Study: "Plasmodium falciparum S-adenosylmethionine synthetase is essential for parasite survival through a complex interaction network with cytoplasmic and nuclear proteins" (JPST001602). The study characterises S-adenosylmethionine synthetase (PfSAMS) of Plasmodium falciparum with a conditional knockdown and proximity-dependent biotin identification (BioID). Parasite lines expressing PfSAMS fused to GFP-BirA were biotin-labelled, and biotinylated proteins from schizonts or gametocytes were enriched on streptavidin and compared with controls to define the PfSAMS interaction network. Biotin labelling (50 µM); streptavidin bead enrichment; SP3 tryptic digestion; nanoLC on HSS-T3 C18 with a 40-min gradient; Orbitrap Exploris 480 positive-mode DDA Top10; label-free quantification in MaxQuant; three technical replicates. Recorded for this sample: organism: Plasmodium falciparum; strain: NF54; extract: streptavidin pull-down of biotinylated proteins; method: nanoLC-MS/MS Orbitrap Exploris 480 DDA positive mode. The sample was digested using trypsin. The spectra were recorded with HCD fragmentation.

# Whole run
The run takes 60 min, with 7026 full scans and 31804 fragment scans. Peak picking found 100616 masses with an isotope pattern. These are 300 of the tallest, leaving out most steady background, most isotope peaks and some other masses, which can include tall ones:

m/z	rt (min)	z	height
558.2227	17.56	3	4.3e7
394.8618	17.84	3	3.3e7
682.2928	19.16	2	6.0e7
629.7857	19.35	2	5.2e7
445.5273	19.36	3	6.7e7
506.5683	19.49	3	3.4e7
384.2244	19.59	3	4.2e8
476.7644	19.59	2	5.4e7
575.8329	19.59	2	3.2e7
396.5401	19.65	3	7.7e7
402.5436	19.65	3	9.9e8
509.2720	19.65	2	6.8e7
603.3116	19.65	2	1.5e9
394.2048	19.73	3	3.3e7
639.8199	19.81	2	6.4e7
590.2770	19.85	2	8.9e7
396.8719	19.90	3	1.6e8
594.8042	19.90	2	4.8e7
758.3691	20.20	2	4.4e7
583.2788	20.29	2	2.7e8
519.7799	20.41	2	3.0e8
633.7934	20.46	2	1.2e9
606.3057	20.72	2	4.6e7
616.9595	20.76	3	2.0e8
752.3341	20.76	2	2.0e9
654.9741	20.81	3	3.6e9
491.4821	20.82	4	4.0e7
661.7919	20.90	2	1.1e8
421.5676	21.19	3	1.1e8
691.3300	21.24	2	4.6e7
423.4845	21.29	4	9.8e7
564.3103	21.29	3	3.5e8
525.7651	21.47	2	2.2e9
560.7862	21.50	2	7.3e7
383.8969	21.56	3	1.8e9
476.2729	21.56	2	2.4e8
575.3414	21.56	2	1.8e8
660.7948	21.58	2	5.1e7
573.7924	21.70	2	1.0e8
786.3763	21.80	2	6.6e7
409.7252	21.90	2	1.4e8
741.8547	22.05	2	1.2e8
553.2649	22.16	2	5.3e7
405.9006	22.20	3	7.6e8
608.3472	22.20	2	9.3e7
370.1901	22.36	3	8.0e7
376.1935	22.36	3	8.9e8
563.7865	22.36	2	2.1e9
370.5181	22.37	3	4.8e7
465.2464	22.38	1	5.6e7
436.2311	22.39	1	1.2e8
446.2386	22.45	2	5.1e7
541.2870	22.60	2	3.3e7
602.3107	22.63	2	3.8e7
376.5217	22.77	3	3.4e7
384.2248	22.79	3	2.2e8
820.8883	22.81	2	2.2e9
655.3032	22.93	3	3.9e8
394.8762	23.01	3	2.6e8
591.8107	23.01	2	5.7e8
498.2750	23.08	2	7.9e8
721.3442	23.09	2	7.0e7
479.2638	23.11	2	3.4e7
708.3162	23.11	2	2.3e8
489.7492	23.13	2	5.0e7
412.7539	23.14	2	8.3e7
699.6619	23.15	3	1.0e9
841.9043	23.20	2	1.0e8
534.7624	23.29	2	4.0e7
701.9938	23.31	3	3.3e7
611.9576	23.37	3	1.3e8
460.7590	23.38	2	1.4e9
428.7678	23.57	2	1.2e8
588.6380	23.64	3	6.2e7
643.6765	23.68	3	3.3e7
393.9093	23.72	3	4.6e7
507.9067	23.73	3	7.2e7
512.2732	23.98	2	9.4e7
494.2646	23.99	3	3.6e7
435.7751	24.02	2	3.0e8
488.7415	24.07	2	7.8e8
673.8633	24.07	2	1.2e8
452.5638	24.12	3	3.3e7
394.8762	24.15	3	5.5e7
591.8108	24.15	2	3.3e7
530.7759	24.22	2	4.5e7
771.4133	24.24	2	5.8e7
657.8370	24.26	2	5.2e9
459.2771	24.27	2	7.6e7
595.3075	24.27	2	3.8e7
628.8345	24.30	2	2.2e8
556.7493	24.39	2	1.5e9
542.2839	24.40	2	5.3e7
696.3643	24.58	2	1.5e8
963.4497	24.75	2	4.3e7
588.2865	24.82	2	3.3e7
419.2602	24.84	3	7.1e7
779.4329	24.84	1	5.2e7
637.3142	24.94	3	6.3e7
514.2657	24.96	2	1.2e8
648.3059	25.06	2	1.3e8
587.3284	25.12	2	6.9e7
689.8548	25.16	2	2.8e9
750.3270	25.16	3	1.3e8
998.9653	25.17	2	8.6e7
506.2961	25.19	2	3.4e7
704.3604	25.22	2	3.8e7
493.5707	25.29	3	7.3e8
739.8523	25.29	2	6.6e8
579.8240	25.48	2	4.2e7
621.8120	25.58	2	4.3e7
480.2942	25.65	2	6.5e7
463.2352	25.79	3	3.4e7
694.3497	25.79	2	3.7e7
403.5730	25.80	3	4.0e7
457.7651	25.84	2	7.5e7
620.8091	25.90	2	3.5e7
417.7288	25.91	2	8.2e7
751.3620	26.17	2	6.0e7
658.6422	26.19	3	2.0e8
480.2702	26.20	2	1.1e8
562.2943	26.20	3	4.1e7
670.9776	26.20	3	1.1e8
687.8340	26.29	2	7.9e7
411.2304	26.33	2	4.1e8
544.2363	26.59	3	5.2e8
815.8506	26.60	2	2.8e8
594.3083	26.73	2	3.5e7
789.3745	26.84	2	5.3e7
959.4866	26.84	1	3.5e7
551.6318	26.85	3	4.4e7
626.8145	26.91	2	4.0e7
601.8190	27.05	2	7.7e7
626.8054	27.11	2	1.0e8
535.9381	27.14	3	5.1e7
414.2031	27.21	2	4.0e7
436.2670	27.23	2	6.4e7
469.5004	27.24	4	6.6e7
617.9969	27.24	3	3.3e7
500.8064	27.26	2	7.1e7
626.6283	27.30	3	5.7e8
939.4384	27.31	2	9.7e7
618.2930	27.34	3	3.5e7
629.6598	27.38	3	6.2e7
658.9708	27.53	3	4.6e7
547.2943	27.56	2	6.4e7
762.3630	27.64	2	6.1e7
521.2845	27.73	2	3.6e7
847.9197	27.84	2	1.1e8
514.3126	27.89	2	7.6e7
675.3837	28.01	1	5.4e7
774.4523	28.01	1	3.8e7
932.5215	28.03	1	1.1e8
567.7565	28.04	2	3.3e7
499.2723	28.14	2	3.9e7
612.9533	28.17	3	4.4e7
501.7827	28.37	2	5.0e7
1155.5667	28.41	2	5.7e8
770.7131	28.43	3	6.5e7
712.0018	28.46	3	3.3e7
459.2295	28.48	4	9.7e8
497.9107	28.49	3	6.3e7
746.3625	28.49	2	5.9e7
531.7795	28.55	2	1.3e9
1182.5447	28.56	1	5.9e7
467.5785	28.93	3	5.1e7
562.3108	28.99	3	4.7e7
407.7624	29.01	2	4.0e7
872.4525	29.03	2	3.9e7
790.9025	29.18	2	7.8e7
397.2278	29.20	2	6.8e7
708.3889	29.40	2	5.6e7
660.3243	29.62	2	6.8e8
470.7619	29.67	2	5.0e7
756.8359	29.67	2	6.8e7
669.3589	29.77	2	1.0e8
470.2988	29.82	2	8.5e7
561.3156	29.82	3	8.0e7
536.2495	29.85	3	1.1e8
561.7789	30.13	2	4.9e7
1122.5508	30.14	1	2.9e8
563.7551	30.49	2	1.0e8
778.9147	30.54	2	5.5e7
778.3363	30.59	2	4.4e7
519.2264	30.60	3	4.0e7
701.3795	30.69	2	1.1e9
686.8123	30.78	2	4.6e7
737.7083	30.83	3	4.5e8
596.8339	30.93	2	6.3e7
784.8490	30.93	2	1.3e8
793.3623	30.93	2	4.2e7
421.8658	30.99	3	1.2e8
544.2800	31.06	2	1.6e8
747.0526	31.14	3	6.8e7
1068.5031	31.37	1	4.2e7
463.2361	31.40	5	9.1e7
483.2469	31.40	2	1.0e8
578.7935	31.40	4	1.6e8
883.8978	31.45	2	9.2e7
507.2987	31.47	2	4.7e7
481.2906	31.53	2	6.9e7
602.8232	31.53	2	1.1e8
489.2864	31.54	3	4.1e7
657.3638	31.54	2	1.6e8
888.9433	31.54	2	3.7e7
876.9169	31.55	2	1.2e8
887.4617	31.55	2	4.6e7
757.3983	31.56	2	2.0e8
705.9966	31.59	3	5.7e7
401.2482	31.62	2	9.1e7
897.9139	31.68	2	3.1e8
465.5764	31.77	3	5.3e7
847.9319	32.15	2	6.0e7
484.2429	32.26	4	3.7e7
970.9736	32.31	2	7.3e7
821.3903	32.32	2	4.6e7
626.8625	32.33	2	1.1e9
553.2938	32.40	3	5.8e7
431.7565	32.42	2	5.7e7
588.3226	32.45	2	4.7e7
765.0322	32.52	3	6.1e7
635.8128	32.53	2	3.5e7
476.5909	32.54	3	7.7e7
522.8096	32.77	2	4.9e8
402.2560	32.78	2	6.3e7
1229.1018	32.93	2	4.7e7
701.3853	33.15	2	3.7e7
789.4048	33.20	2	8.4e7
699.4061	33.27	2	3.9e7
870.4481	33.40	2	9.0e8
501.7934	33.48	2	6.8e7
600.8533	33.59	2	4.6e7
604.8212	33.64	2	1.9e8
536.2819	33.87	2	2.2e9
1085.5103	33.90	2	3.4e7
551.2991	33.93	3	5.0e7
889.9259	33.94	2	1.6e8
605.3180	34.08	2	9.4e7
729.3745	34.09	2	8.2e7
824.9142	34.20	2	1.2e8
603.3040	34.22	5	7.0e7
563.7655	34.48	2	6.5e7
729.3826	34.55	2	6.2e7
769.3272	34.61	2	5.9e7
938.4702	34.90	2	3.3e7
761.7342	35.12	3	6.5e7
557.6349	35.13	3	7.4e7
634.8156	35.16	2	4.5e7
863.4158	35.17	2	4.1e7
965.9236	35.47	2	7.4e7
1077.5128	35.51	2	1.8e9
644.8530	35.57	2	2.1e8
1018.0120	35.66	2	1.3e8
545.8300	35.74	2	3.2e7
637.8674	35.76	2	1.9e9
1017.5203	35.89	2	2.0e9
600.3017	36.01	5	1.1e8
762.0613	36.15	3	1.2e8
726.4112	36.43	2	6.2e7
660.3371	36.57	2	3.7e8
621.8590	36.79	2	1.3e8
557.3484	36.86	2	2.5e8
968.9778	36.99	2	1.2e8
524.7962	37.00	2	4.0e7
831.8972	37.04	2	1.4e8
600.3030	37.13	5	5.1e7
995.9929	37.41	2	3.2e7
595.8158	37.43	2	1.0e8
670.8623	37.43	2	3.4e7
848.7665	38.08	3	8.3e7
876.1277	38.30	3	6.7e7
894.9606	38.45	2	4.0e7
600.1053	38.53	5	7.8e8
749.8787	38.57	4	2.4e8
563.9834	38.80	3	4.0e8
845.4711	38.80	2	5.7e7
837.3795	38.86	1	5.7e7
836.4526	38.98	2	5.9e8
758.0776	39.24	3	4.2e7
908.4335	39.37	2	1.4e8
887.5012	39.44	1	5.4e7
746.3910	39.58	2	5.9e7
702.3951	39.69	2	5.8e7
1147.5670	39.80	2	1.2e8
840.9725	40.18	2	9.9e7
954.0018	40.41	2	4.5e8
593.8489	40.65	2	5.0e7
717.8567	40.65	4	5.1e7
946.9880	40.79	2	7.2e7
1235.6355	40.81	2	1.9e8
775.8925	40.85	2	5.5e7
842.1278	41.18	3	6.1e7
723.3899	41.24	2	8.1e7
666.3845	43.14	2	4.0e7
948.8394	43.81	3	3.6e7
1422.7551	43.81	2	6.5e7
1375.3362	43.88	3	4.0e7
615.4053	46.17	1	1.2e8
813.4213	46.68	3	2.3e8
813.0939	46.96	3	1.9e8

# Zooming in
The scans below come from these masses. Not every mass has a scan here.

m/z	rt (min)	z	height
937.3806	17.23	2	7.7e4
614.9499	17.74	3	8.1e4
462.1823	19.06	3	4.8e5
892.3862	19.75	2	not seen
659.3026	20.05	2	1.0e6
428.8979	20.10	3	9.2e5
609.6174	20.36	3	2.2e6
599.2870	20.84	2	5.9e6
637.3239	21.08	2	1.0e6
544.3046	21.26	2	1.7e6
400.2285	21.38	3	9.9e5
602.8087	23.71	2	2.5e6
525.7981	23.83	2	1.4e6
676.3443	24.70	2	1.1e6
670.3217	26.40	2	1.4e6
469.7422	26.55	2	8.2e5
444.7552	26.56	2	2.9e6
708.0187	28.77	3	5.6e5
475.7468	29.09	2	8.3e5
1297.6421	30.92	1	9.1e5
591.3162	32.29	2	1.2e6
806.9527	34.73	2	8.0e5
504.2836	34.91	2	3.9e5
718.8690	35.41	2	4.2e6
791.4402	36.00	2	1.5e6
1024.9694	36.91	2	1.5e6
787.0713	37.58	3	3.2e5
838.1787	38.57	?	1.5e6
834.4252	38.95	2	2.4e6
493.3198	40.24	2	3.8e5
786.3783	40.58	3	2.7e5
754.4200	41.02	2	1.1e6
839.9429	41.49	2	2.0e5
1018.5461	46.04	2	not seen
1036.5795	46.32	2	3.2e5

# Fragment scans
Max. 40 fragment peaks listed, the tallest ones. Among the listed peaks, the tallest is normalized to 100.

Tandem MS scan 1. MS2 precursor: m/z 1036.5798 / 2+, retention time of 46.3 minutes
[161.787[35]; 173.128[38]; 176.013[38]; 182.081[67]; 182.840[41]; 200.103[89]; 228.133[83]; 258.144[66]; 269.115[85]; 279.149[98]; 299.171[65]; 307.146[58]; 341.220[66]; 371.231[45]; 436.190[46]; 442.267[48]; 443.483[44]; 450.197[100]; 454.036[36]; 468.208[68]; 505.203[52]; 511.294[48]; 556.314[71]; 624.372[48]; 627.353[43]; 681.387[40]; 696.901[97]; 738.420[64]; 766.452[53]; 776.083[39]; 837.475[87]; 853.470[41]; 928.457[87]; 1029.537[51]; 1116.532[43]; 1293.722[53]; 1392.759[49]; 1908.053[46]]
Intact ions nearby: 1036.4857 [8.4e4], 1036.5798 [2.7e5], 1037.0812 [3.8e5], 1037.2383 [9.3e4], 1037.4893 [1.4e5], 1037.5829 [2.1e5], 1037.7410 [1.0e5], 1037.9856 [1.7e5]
Peptide: no confident match

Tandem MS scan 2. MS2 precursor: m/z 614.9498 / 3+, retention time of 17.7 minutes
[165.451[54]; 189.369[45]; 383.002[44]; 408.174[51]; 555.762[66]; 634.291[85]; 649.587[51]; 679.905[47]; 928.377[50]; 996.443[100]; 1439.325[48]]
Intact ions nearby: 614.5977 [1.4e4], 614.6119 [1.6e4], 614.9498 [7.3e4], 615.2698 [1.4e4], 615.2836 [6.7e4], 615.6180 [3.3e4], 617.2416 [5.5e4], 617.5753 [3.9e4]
Peptide: LNDHISSDNVNPDQM[+15.9949]K [0.60] or none of these [0.40]
Ions assigned:
y5	634.291
b9	996.443

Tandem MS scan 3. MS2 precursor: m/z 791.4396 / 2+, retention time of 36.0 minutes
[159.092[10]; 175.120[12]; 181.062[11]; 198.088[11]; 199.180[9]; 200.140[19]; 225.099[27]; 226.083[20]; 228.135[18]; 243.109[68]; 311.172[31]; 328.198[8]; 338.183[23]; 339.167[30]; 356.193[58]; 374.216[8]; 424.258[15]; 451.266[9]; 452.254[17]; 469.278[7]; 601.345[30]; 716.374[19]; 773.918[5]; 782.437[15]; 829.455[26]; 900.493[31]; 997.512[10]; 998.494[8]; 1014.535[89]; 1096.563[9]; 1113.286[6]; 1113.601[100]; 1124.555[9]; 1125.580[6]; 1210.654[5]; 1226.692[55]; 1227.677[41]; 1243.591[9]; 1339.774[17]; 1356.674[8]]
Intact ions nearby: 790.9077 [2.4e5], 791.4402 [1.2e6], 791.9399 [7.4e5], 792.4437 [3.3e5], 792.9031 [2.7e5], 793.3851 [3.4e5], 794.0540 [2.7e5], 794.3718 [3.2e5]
Peptide: QNIIVNALDNIQAR [0.99]
Ions assigned:
y1	175.120
NI-CO internal	200.140
b2-H2O	225.099
b2-NH3	226.083
NI internal	228.135
b2	243.109
a3	328.198
b3-H2O	338.183
b3-NH3	339.167
b3	356.193
y3	374.216
b4-H2O	451.266
b4-NH3	452.254
b4	469.278
y5	601.345
y6	716.374
precursor-H2O²⁺	782.437
y7	829.455
y8	900.493
y9-NH3	997.512
y9	1014.535
y10	1113.601
y11	1226.692
y12	1339.774

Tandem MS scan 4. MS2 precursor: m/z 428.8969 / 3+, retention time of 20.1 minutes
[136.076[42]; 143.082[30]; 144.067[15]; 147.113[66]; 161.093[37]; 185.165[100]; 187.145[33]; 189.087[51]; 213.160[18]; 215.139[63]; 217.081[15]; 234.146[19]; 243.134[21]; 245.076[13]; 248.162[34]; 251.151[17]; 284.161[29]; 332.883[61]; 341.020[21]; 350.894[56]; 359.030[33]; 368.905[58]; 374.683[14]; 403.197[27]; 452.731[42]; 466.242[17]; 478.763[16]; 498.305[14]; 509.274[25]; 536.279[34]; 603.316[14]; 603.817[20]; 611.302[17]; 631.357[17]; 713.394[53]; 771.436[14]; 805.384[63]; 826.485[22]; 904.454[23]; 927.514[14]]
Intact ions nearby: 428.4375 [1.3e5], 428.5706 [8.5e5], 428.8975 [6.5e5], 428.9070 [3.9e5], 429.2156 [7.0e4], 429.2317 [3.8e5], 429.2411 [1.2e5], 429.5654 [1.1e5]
Peptide: LEDTLSQHITK [0.90]
Ions assigned:
y1	147.113
a2	215.139
b2	243.134
y2	248.162
LSQH internal	466.242
y4	498.305
y6	713.394
y7	826.485

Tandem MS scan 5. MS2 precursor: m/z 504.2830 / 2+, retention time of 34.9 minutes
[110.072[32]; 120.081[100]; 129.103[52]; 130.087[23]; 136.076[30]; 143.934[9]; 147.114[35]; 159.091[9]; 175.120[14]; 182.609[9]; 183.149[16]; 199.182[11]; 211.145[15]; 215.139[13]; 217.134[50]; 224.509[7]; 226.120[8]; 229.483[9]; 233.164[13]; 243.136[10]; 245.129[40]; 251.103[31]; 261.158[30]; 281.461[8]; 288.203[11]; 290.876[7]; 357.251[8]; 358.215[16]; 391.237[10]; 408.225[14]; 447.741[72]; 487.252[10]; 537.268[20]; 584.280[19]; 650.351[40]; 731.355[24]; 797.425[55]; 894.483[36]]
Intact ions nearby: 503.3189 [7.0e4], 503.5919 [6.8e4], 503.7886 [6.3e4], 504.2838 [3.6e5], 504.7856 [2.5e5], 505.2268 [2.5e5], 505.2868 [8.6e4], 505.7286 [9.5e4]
Peptide: IPFLEFNK [0.99]
Ions assigned:
imm(F)	120.081
y1-H2O	129.103
y1-NH3	130.087
y1	147.114
a2	183.149
b2	211.145
LE-CO internal	215.139
PF-CO internal	217.134
LE internal	243.136
PF internal	245.129
y2	261.158
b3	358.215
y3	408.225
y7²⁺	447.741
y4	537.268
y5	650.351
y6	797.425
y7	894.483

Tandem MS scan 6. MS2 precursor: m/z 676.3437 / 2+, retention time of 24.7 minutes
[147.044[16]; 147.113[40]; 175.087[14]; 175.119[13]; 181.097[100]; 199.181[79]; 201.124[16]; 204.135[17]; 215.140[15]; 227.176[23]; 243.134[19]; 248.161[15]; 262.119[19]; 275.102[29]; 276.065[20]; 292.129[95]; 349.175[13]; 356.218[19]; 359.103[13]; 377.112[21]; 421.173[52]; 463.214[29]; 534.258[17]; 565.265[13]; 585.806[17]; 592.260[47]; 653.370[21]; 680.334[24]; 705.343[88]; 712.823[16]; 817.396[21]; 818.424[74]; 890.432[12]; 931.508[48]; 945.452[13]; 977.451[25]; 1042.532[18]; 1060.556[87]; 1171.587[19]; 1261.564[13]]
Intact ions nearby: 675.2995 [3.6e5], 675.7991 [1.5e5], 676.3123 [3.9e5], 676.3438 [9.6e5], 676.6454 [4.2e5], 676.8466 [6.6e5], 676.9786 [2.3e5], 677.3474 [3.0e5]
Peptide: YQELIIENSDK [0.99]
Ions assigned:
y1	147.113
LI-CO internal	199.181
EL-CO internal	215.140
LI internal	227.176
EL internal	243.134
b2-NH3	275.102
b2	292.129
y3	349.175
ELI internal	356.218
b3	421.173
y4	463.214
b4	534.258
y10-H2O²⁺	585.806
y5	592.260
y6	705.343
y7	818.424
y8	931.508
y9-H2O	1042.532
y9	1060.556
y10-NH3	1171.587

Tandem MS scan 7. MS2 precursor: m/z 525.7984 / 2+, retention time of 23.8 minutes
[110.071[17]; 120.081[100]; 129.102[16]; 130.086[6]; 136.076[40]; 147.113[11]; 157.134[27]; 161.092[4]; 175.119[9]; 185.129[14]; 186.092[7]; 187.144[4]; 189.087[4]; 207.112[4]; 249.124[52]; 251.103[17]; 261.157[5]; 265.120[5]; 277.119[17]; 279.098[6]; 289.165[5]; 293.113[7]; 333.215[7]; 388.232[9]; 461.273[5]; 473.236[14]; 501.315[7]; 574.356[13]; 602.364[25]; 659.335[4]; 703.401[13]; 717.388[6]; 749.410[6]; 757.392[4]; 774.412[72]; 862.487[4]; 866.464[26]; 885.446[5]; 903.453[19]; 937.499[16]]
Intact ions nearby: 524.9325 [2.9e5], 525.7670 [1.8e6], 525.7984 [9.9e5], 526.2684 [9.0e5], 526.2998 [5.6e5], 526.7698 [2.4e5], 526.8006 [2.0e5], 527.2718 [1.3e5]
Peptide: LAYEIQSVK [0.99]
Ions assigned:
y1-H2O	129.102
y1-NH3	130.086
imm(Y)	136.076
y1	147.113
a2	157.134
b2	185.129
y3	333.215
y4	461.273
y5	574.356
y6	703.401
y7	866.464
y8	937.499
Probably co-isolated: FEGDTLVNR (2+, m/z 525.77): y1 175.119, b2 277.119, y2 289.165, y3 388.232, y4 501.315, y5 602.364, y6 717.388, y7 774.412, y8 903.453

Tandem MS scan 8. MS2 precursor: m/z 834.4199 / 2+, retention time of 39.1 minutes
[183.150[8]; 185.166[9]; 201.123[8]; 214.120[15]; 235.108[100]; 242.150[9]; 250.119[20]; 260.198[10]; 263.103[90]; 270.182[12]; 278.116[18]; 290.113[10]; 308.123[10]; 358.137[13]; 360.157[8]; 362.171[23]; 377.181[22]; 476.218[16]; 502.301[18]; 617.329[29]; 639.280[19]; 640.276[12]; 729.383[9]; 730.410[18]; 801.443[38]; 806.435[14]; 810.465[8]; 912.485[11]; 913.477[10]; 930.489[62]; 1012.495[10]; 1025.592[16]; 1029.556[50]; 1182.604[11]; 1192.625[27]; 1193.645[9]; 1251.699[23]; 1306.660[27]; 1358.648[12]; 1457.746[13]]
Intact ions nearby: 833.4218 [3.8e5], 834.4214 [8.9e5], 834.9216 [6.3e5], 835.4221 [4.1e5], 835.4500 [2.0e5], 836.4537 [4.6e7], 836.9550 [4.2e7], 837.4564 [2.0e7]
Peptide: DFVNYVEAIDNQIK [0.99]
Ions assigned:
VN internal	214.120
a2	235.108
QI internal	242.150
NY-CO internal	250.119
y2	260.198
b2	263.103
NY internal	278.116
DNQ internal	358.137
b3	362.171
VNY internal	377.181
b4	476.218
y4	502.301
y5	617.329
b5	639.280
y6	730.410
y7	801.443
y8-H2O	912.485
y8-NH3	913.477
y8	930.489
y9	1029.556
y10	1192.625
y11	1306.660

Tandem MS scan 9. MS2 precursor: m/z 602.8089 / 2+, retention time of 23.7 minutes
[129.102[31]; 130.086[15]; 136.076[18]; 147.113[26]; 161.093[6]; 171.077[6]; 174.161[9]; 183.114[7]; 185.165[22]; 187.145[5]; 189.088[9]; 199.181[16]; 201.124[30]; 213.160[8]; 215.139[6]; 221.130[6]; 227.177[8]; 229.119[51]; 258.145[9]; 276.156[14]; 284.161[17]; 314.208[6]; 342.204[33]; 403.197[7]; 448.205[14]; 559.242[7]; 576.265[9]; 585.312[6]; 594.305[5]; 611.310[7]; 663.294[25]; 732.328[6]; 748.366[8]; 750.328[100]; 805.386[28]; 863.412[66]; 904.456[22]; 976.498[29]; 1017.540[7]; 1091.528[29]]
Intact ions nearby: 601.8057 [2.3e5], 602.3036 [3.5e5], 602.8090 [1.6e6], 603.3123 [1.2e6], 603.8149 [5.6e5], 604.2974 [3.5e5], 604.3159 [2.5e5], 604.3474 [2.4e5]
Peptide: IDILSSQGDEK [0.99]
Ions assigned:
y1-H2O	129.102
y1-NH3	130.086
y1	147.113
IL-CO internal	199.181
a2	201.124
IL internal	227.177
b2	229.119
y2-H2O	258.145
y2	276.156
a3	314.208
b3	342.204
y4	448.205
y5-NH3	559.242
y5	576.265
y6	663.294
y7	750.328
y8	863.412
y9	976.498
y10	1091.528

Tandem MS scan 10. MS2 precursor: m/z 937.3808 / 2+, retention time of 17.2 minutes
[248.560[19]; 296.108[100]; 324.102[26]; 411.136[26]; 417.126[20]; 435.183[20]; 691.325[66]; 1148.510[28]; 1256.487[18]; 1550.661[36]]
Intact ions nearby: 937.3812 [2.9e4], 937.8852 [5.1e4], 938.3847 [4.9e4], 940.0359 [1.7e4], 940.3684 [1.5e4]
Peptide: C[+57.0215]YSSNNDDNISDENVK [0.90]
Ions assigned:
a2	296.108
b2	324.102
b3	411.136
y6	691.325
y10	1148.510
y14	1550.661

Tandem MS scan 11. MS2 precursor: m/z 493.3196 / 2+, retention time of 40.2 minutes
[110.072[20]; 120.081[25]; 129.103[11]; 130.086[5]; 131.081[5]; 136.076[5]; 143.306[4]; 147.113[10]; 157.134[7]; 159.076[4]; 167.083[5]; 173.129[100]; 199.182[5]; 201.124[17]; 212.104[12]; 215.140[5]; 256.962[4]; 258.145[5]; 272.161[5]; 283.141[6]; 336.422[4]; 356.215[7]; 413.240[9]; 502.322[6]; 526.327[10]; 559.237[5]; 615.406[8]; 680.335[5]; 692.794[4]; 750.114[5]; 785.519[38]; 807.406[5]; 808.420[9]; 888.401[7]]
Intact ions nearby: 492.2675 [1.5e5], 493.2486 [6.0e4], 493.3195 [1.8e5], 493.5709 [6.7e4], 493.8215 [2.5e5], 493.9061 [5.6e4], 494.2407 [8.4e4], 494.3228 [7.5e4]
Peptide: SLGLIELLK [0.85] or none of these [0.15]
Ions assigned:
y1-H2O	129.103
y1-NH3	130.086
y1	147.113
a2	173.129
b2	201.124
b3	258.145
GLIE internal	413.240
y4	502.322
y5	615.406
y7	785.519

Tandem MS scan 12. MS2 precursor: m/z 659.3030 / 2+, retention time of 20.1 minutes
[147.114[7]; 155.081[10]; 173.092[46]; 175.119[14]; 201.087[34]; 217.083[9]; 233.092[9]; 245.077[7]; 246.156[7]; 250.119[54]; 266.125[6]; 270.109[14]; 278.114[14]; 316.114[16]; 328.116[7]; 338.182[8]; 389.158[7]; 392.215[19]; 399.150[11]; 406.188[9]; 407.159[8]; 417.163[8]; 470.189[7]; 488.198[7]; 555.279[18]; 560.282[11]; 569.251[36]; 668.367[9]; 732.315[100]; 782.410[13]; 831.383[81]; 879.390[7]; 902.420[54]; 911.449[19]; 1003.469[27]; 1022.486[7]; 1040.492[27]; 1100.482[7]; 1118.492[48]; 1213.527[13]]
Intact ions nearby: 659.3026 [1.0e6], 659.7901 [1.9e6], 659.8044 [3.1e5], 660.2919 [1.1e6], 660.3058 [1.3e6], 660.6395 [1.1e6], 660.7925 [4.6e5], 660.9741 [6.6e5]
Peptide: NYEENLYGSTK [0.99]
Ions assigned:
y1	147.114
a2	250.119
b2	278.114
y4	392.215
b3	407.159
y5	555.279
y6	668.367
y7	782.410
y8	911.449
y9-H2O	1022.486
y9	1040.492
Probably co-isolated: AEDTAVYYC[+57.0215]AR (2+, m/z 659.79): y1 175.119, b2 201.087, y2 246.156, b3 316.114, y3 406.188, b4 417.163, b5 488.198, y4 569.251, y5 732.315, y6 831.383, y7 902.420, y8 1003.469, y9 1118.492

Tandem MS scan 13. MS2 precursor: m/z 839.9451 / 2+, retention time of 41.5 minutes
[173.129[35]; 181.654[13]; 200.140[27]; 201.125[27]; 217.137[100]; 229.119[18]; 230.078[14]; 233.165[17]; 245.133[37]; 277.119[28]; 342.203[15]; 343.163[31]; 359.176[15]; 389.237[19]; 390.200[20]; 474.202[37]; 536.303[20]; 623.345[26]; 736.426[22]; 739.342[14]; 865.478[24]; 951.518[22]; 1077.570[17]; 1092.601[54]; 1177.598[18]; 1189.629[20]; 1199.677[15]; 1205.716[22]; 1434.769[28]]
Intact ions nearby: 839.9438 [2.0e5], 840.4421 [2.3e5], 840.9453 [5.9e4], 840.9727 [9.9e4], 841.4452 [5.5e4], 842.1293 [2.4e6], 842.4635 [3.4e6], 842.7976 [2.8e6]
Peptide: MINDINIELSFLEK [0.99]
Ions assigned:
LS-CO internal	173.129
LS internal	201.125
a2	217.137
DI internal	229.119
ND internal	230.078
b2	245.133
IND internal	343.163
b3	359.176
y3	389.237
b4	474.202
y4	536.303
y5	623.345
y6	736.426
y7	865.478
y9	1092.601
y12	1434.769

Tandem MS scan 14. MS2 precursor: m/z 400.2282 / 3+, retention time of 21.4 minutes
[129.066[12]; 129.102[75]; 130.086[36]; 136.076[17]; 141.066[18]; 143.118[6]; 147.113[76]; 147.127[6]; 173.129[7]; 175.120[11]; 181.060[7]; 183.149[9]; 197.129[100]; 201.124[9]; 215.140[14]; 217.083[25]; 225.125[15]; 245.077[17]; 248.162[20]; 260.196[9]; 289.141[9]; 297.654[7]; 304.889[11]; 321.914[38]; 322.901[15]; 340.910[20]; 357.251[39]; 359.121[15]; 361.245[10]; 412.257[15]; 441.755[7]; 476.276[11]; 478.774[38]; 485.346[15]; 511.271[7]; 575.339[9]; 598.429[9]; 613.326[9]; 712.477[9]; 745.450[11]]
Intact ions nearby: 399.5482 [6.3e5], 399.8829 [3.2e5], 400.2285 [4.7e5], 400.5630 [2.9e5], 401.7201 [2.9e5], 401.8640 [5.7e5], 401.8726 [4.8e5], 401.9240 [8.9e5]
Peptide: ELDENLKPIK [0.99]
Ions assigned:
y1-H2O	129.102
y1-NH3	130.086
y1	147.113
a2	215.140
b2-H2O	225.125
y2	260.196
y3	357.251
DEN internal	359.121
y7-H2O²⁺	412.257
y8²⁺	478.774
y4	485.346
y5	598.429
y6	712.477

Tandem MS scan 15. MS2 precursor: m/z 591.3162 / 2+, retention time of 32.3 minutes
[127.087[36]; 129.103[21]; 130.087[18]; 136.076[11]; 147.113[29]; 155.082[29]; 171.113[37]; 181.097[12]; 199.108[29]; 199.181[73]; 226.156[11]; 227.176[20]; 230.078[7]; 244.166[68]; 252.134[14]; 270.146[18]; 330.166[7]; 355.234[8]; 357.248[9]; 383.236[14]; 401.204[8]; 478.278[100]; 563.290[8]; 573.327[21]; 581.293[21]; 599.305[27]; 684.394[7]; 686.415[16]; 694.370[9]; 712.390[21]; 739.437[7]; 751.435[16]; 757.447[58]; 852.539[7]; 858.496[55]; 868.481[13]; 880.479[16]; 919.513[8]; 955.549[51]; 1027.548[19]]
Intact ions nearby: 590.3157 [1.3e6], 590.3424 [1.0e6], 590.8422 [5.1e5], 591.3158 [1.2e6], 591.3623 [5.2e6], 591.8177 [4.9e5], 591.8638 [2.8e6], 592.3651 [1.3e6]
Peptide: GPFEYQSLLK [0.90]
Ions assigned:
a2	127.087
y1-H2O	129.103
y1-NH3	130.087
imm(Y)	136.076
y1	147.113
b2	155.082
y6	751.435
y7	880.479
y8	1027.548
Probably co-isolated: LLPTAISEIPK (2+, m/z 591.36): b2 227.176, y2 244.166, y3 357.248, y5 573.327, y7 757.447, y8 858.496, y9 955.549

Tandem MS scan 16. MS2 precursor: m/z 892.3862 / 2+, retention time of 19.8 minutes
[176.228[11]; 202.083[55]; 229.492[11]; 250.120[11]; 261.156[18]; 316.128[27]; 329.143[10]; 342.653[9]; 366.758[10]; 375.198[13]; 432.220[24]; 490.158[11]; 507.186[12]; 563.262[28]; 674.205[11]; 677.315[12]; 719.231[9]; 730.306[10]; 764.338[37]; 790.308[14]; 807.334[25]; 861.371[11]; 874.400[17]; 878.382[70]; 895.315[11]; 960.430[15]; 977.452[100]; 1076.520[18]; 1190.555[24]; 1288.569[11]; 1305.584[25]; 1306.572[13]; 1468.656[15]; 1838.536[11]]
Peptide: SNNYDNVVNSNMGNNK [0.99]
Ions assigned:
b2	202.083
y2	261.156
b3	316.128
y3	375.198
y4	432.220
NNYD internal	507.186
y5	563.262
y6	677.315
y7	764.338
b7-NH3	790.308
b7	807.334
y8	878.382
y9-NH3	960.430
y9	977.452
y10	1076.520
y11	1190.555
y12-NH3	1288.569
y12	1305.584
y13	1468.656

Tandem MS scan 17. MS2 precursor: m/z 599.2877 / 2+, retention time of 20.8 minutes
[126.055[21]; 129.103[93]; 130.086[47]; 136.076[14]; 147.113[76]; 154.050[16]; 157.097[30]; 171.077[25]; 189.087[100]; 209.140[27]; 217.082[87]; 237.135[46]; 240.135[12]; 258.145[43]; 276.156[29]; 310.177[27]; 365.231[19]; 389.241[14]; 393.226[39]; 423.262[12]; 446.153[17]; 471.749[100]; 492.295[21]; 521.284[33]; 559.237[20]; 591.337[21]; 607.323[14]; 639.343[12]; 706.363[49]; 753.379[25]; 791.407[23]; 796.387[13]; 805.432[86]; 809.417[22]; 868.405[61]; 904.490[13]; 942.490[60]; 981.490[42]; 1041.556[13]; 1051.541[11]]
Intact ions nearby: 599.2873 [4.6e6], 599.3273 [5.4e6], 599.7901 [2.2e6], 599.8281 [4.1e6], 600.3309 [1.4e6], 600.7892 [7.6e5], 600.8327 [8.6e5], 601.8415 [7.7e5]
Peptide: SEIDNTDIYK [0.99]
Ions assigned:
y1-H2O	129.103
y1-NH3	130.086
imm(Y)	136.076
y1	147.113
a2	189.087
b2	217.082
y2	310.177
y3	423.262
DNTD internal	446.153
b5	559.237
y5	639.343
y6	753.379
y7	868.405
y8	981.490
Probably co-isolated: GVVHVDTTLEK (2+, m/z 599.33): b2 157.097, y2 276.156, y3 389.241, b4 393.226, b5 492.295, y5 591.337, b6 607.323, y6 706.363, y7 805.432, b8 809.417, y8 942.490, y9 1041.556, b10 1051.541

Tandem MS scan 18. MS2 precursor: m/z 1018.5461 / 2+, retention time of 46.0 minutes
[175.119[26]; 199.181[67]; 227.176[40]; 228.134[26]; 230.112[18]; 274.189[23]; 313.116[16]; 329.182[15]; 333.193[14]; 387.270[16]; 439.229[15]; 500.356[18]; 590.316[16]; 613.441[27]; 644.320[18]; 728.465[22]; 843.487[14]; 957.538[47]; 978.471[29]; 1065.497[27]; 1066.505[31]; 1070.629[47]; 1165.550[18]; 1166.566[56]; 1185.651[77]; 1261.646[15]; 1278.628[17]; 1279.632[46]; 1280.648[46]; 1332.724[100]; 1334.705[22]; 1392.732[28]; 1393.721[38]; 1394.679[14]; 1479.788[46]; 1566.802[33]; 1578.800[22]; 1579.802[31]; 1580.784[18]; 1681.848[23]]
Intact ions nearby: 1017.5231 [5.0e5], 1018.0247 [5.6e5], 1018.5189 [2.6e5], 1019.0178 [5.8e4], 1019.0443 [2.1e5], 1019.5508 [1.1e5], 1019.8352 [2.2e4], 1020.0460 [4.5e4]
Peptide: LLENSFFDLNDDILIVR [0.99]
Ions assigned:
y1	175.119
a2	199.181
b2	227.176
LN internal	228.134
y2	274.189
y3	387.270
y4	500.356
y5	613.441
y6	728.465
y7	843.487
y8	957.538
y9	1070.629
y10	1185.651
y11	1332.724
y12	1479.788
y13	1566.802

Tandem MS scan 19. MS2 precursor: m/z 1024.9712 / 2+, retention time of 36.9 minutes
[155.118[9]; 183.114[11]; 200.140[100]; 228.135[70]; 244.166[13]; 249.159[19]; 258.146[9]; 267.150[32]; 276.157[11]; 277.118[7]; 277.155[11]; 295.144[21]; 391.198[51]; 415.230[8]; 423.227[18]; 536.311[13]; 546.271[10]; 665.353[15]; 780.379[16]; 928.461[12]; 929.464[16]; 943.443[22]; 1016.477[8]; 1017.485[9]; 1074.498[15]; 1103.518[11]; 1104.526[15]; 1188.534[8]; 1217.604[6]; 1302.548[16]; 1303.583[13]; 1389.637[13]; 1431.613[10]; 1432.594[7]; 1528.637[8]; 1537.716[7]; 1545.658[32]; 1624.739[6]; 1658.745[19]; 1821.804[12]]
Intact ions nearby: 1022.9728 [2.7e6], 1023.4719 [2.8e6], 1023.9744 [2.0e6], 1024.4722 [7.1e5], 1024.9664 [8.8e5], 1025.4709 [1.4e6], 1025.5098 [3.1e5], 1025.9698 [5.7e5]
Peptide: NIYLNENNMYDELFEK [0.99]
Ions assigned:
a2	200.140
b2	228.135
IY-CO internal	249.159
y2-H2O	258.146
y2	276.157
FE internal	277.118
IY internal	277.155
b3	391.198
y3	423.227
y4	536.311
y5	665.353
y6	780.379
y7	943.443
y9	1188.534
y11	1431.613
y12-NH3	1528.637
y12	1545.658
y13	1658.745
y14	1821.804

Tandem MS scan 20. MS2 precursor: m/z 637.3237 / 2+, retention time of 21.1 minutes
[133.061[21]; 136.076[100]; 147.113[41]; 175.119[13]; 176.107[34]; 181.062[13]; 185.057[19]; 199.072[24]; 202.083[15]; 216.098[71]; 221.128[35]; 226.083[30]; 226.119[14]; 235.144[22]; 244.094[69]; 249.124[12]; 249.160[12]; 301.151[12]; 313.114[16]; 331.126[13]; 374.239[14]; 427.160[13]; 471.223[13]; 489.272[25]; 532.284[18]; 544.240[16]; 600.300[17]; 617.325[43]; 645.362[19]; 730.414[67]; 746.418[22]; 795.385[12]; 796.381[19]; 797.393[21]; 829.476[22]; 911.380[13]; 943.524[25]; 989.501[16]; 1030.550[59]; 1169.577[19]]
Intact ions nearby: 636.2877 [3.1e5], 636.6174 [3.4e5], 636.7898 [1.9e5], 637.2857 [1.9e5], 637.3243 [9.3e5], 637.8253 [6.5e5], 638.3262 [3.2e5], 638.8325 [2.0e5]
Peptide: NESNVIQDNIK [0.99]
Ions assigned:
y1	147.113
SN internal	202.083
a2	216.098
b2-H2O	226.083
b2	244.094
SNV internal	301.151
b3-H2O	313.114
b3	331.126
y3	374.239
b4-H2O	427.160
IQDN internal	471.223
y4	489.272
b5	544.240
y5-NH3	600.300
y5	617.325
y6	730.414
y7	829.476
y8	943.524
y9	1030.550

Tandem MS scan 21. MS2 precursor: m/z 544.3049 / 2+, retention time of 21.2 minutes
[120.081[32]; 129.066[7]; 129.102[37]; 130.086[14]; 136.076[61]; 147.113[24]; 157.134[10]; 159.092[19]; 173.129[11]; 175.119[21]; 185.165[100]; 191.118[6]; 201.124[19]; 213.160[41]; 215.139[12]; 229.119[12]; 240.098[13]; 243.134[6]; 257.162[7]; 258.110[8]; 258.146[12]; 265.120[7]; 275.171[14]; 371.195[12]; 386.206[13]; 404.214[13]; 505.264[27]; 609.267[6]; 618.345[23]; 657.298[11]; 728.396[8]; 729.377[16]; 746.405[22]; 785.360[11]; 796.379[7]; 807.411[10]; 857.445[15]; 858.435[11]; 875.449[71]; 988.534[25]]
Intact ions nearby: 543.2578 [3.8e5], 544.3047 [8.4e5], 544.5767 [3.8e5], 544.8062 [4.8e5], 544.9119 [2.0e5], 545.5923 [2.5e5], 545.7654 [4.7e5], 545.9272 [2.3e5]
Peptide: VLEQLTEQK [0.99]
Ions assigned:
y1-H2O	129.102
y1-NH3	130.086
y1	147.113
a2	185.165
b2	213.160
LT internal	215.139
EQ-H2O internal	240.098
LE internal	243.134
y2-H2O	257.162
EQ internal	258.110
y2-NH3	258.146
y2	275.171
LEQ internal	371.195
y3-H2O	386.206
y3	404.214
y4	505.264
y5	618.345
y6-H2O	728.396
y6-NH3	729.377
y6	746.405
y7-H2O	857.445
y7	875.449
y8	988.534

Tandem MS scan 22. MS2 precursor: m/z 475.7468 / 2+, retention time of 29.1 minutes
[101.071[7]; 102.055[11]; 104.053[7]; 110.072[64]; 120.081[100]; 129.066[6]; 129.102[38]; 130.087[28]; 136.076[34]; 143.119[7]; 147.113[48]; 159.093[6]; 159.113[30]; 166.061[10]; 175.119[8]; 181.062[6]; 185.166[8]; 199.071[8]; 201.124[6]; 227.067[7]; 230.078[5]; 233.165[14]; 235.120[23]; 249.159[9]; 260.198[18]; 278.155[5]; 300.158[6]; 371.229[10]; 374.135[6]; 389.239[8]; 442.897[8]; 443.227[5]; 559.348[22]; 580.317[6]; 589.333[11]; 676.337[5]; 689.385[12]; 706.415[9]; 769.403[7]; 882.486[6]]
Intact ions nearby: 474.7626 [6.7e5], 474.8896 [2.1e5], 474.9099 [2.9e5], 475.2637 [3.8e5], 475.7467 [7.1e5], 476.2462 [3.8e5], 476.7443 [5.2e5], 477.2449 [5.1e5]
Peptide: EDFGIELK [0.99]
Ions assigned:
a1	102.055
imm(F)	120.081
y1-H2O	129.102
y1-NH3	130.087
y1	147.113
b2-H2O	227.067
y2	260.198
GIE internal	300.158
y3-H2O	371.229
b3-H2O	374.135
y3	389.239
y5	559.348
y6-NH3	689.385
y6	706.415

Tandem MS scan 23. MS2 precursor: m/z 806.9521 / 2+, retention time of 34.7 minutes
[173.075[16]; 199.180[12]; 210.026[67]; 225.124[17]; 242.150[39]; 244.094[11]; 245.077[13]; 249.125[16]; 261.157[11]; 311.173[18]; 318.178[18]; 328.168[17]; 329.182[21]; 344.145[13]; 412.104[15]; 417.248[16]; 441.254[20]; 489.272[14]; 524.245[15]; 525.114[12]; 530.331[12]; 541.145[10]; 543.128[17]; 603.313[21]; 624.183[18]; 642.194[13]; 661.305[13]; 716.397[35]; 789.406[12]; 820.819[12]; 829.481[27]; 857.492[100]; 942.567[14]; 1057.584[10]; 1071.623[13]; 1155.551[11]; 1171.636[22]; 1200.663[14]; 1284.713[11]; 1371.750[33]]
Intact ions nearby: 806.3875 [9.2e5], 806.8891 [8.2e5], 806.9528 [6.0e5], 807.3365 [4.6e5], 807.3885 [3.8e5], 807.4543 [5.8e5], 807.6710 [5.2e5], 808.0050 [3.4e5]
Peptide: LQSLNDIILNDNIK [0.99]
Ions assigned:
b2-NH3	225.124
b2	242.150
b3-H2O	311.173
b3	329.182
y4	489.272
y5	603.313
y6	716.397
y7	829.481
y8	942.567
y9	1057.584
y10	1171.636
y11	1284.713
y12	1371.750

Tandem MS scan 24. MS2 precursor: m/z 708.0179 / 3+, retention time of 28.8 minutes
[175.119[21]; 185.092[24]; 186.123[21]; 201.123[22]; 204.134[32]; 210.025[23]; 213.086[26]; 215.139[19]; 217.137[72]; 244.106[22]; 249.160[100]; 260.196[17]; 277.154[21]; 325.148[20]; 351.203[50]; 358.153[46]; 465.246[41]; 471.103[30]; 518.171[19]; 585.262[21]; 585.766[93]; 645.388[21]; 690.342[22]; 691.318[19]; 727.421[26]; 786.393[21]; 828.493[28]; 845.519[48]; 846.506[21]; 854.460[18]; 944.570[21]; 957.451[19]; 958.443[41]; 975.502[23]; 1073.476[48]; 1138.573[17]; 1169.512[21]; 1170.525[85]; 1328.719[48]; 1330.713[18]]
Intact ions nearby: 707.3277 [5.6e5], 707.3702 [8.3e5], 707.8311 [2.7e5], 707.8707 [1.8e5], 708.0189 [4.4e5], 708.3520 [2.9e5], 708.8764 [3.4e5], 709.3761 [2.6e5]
Peptide: IYN[+0.9840]GEDTPYTLQSHELLK [0.50] or none of these [0.50]
Ions assigned:
a2	249.160
y2	260.196
b2	277.154
y7	854.460
y11	1328.719

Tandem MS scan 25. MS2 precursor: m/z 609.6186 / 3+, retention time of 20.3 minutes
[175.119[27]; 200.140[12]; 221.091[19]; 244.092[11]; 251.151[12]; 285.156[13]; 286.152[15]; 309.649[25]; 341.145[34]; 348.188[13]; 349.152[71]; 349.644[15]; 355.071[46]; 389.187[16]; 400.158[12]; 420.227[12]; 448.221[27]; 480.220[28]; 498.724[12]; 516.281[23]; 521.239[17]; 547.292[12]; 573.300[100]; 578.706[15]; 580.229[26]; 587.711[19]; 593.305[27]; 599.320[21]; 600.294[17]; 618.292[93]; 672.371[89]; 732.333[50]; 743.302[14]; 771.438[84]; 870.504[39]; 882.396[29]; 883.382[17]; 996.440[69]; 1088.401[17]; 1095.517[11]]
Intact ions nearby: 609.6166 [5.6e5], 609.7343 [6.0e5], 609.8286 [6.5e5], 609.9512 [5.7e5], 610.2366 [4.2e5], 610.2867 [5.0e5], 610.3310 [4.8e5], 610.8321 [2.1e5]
Peptide: LNDHISSDNVNPDQMK [0.90]
Ions assigned:
a2	200.140
y5²⁺	309.649
PDQ internal	341.145
y3-NH3	389.187
b4	480.220
b9²⁺	498.724
y4	521.239
b5	593.305
y5	618.292
y6	732.333
b8	882.396
b9	996.440
b10	1095.517

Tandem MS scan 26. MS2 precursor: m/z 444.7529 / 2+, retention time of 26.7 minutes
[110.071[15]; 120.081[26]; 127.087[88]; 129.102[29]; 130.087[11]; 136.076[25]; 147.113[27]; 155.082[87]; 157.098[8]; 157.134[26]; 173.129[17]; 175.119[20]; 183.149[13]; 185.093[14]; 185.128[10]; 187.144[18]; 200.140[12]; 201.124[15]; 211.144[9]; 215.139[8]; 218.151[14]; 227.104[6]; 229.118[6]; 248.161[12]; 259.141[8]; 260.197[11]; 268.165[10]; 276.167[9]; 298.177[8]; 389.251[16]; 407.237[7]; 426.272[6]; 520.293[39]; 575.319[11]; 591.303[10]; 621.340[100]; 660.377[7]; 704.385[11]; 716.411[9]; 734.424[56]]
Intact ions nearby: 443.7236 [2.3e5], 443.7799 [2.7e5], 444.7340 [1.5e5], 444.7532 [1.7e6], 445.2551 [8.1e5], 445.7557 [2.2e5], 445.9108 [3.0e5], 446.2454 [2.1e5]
Peptide: GPLTMITR [0.99]
Ions assigned:
a2	127.087
b2	155.082
y1	175.119
PL-CO internal	183.149
LT-CO internal	187.144
PL internal	211.144
LT internal	215.139
y2-NH3	259.141
b3	268.165
y2	276.167
y3	389.251
y7-H2O²⁺	407.237
y4	520.293
y5	621.340
y6-H2O	716.411
y6	734.424

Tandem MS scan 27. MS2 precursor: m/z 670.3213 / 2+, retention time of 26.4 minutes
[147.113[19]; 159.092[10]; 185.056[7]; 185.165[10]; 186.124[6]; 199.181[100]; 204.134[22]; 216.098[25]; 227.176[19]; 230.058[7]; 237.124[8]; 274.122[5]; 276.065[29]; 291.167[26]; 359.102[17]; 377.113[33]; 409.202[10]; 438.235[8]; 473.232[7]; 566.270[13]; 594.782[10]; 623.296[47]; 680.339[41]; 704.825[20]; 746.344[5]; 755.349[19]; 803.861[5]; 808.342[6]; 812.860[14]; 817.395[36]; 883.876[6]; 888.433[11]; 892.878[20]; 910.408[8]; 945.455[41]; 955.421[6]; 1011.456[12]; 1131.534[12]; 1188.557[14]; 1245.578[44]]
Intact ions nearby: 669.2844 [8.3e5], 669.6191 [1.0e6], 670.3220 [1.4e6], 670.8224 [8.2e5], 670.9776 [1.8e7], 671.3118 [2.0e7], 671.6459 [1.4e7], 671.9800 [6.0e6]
Peptide: TNITC[+57.0215]DLNFNK [0.90]
Ions assigned:
y1	147.113
b2	216.098
y7	910.408
y8	1011.456
Probably co-isolated: IIC[+57.0215]DTYGGWGAHGGGAFSGK (3+, m/z 670.98): y2 204.134, b2 227.176, y3 291.167, y4 438.235, y8 680.339, y9 817.395, y10 888.433, y11 945.455, y12 1131.534, y13 1188.557, y14 1245.578

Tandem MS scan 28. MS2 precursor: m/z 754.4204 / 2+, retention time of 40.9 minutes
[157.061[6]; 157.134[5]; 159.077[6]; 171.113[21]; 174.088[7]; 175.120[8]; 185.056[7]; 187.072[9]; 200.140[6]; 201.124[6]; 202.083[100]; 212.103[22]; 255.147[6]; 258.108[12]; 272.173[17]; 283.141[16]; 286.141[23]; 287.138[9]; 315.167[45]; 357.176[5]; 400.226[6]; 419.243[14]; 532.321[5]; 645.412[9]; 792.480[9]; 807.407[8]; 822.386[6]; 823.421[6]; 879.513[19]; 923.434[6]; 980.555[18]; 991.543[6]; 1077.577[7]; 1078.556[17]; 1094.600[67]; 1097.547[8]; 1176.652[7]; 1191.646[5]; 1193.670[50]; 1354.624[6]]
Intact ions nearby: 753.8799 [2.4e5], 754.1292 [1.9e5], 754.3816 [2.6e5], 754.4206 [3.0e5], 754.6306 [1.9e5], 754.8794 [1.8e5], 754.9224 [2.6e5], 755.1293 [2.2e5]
Peptide: SNIVNTSFLLFPR [0.99]
Ions assigned:
a2	174.088
y1	175.120
b2-NH3	185.056
b2	202.083
y2-NH3	255.147
y2	272.173
b3	315.167
y3	419.243
y4	532.321
y5	645.412
y6	792.480
y7	879.513
y8	980.555
y9-NH3	1077.577
y9	1094.600
y10-NH3	1176.652
y10	1193.670

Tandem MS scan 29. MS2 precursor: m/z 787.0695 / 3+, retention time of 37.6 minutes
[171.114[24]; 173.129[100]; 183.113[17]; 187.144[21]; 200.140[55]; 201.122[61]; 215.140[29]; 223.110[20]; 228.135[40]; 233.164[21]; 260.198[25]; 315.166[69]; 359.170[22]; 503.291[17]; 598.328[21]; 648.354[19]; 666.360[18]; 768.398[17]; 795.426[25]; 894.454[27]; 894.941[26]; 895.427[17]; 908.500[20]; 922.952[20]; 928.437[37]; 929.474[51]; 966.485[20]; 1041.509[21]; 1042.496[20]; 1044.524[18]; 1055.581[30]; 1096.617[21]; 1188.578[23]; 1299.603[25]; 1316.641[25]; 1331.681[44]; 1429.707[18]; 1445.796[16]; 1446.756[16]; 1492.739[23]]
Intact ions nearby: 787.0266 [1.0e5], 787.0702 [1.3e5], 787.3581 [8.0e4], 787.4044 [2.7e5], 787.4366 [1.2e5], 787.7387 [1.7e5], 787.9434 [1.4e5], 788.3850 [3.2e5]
Peptide: SLNISGPFNIQFIC[+57.0215]HQNEIK [0.99]
Ions assigned:
a2	173.129
b2-H2O	183.113
LN-CO internal	200.140
b2	201.122
LN internal	228.135
y2	260.198
b3	315.166
PFN internal	359.170
y4	503.291
y6	768.398
y14²⁺	894.454
y15²⁺	922.952
y7	928.437
y16²⁺	966.485
y8	1041.509
y9	1188.578
y10-NH3	1299.603
y10	1316.641
y11	1429.707

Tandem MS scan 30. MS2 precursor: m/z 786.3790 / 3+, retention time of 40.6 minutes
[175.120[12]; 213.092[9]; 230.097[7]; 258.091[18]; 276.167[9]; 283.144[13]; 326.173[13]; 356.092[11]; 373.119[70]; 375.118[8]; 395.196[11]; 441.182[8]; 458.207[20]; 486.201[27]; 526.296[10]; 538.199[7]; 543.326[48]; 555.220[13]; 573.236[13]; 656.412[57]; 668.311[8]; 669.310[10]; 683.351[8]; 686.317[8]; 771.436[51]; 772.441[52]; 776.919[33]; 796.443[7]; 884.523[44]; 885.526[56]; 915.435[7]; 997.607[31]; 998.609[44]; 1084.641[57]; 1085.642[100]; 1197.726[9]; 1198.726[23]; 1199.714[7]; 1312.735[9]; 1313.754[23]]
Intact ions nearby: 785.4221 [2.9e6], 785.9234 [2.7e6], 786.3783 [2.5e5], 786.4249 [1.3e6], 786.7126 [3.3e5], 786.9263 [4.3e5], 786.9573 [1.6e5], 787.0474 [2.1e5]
Peptide: YFDNLEEGLEDVHIIYMTR [0.60] or none of these [0.40]
Ions assigned:
y1	175.120
y2	276.167
a2	283.144
y5	683.351
y6	796.443
Probably co-isolated: C[+57.0215]PDLSLIDLPGITR (2+, m/z 785.42): b2 258.091, b3 373.119, b4 486.201, y5 543.326, b5 573.236, y6 656.412, b6 686.317, y7 771.436, y8 884.523, y9 997.607, y10 1084.641, y11 1197.726

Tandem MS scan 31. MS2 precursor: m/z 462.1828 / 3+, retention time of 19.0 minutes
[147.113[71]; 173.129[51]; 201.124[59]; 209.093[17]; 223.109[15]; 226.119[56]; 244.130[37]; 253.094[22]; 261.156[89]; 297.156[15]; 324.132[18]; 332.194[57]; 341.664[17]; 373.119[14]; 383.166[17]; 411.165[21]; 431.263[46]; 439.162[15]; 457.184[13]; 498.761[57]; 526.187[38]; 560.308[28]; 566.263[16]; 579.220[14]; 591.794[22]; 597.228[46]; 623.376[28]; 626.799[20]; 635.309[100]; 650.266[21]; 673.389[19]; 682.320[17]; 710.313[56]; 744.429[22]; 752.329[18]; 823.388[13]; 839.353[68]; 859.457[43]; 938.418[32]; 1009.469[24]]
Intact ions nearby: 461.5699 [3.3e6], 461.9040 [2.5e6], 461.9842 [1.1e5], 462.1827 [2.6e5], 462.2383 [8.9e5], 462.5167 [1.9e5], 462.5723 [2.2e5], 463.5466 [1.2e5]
Peptide: FGHDYDPDC[+57.0215]MK [0.90]
Ions assigned:
y1	147.113
b4	457.184
y5	650.266
Probably co-isolated: LSGEHDALEVANK (3+, m/z 461.57): b2 201.124, y2 261.156, y3 332.194, y4 431.263, y5 560.308, y6 673.389, b7 710.313, y7 744.429, y8 859.457

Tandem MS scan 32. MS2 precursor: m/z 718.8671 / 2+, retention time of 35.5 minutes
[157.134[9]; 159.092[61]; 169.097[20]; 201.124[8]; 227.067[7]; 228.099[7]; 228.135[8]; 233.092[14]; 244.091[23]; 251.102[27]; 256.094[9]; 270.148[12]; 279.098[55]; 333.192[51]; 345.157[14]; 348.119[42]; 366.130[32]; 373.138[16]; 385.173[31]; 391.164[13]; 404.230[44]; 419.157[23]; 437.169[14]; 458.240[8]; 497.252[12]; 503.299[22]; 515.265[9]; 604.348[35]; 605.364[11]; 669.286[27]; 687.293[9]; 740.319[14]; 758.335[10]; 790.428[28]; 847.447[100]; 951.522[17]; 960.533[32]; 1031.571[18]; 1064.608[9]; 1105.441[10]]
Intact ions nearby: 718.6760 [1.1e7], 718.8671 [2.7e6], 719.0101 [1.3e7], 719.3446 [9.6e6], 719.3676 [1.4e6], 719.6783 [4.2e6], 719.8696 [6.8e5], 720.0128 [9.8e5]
Peptide: DQELSTELNLFK [0.90]
Ions assigned:
b2-NH3	227.067
b2	244.091
b3	373.138
y7-NH3	847.447
y8	951.522
y9	1064.608
Probably co-isolated: YDSAPATDGSGTALGWTVAWK (3+, m/z 718.68): b2 279.098, y2 333.192, b3 366.130, y3 404.230, b4 437.169, y4 503.299, y5 604.348, y6 790.428, y8 960.533, y9 1031.571

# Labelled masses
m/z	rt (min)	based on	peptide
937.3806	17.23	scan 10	C[+57.0215]YSSNNDDNISDENVK
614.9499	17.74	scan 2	LNDHISSDNVNPDQM[+15.9949]K (uncertain)
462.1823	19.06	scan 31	FGHDYDPDC[+57.0215]MK
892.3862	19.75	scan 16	SNNYDNVVNSNMGNNK
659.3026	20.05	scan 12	NYEENLYGSTK
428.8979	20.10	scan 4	LEDTLSQHITK
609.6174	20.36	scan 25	LNDHISSDNVNPDQMK
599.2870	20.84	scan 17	SEIDNTDIYK
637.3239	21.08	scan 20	NESNVIQDNIK
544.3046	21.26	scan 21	VLEQLTEQK
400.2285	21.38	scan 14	ELDENLKPIK
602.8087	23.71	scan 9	IDILSSQGDEK
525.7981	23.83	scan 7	LAYEIQSVK
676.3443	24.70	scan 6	YQELIIENSDK
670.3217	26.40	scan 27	TNITC[+57.0215]DLNFNK
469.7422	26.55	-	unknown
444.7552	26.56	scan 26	GPLTMITR
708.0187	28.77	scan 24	IYN[+0.9840]GEDTPYTLQSHELLK (only a guess)
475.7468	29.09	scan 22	EDFGIELK
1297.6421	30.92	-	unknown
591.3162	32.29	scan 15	GPFEYQSLLK
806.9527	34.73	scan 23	LQSLNDIILNDNIK
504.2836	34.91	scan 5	IPFLEFNK
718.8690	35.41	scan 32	DQELSTELNLFK
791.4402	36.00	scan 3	QNIIVNALDNIQAR
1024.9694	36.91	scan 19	NIYLNENNMYDELFEK
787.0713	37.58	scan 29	SLNISGPFNIQFIC[+57.0215]HQNEIK
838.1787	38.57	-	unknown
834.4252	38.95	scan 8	DFVNYVEAIDNQIK
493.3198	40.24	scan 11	SLGLIELLK
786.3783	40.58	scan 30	YFDNLEEGLEDVHIIYMTR (uncertain)
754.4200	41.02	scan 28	SNIVNTSFLLFPR
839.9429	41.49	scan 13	MINDINIELSFLEK
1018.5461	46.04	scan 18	LLENSFFDLNDDILIVR
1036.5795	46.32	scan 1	unknown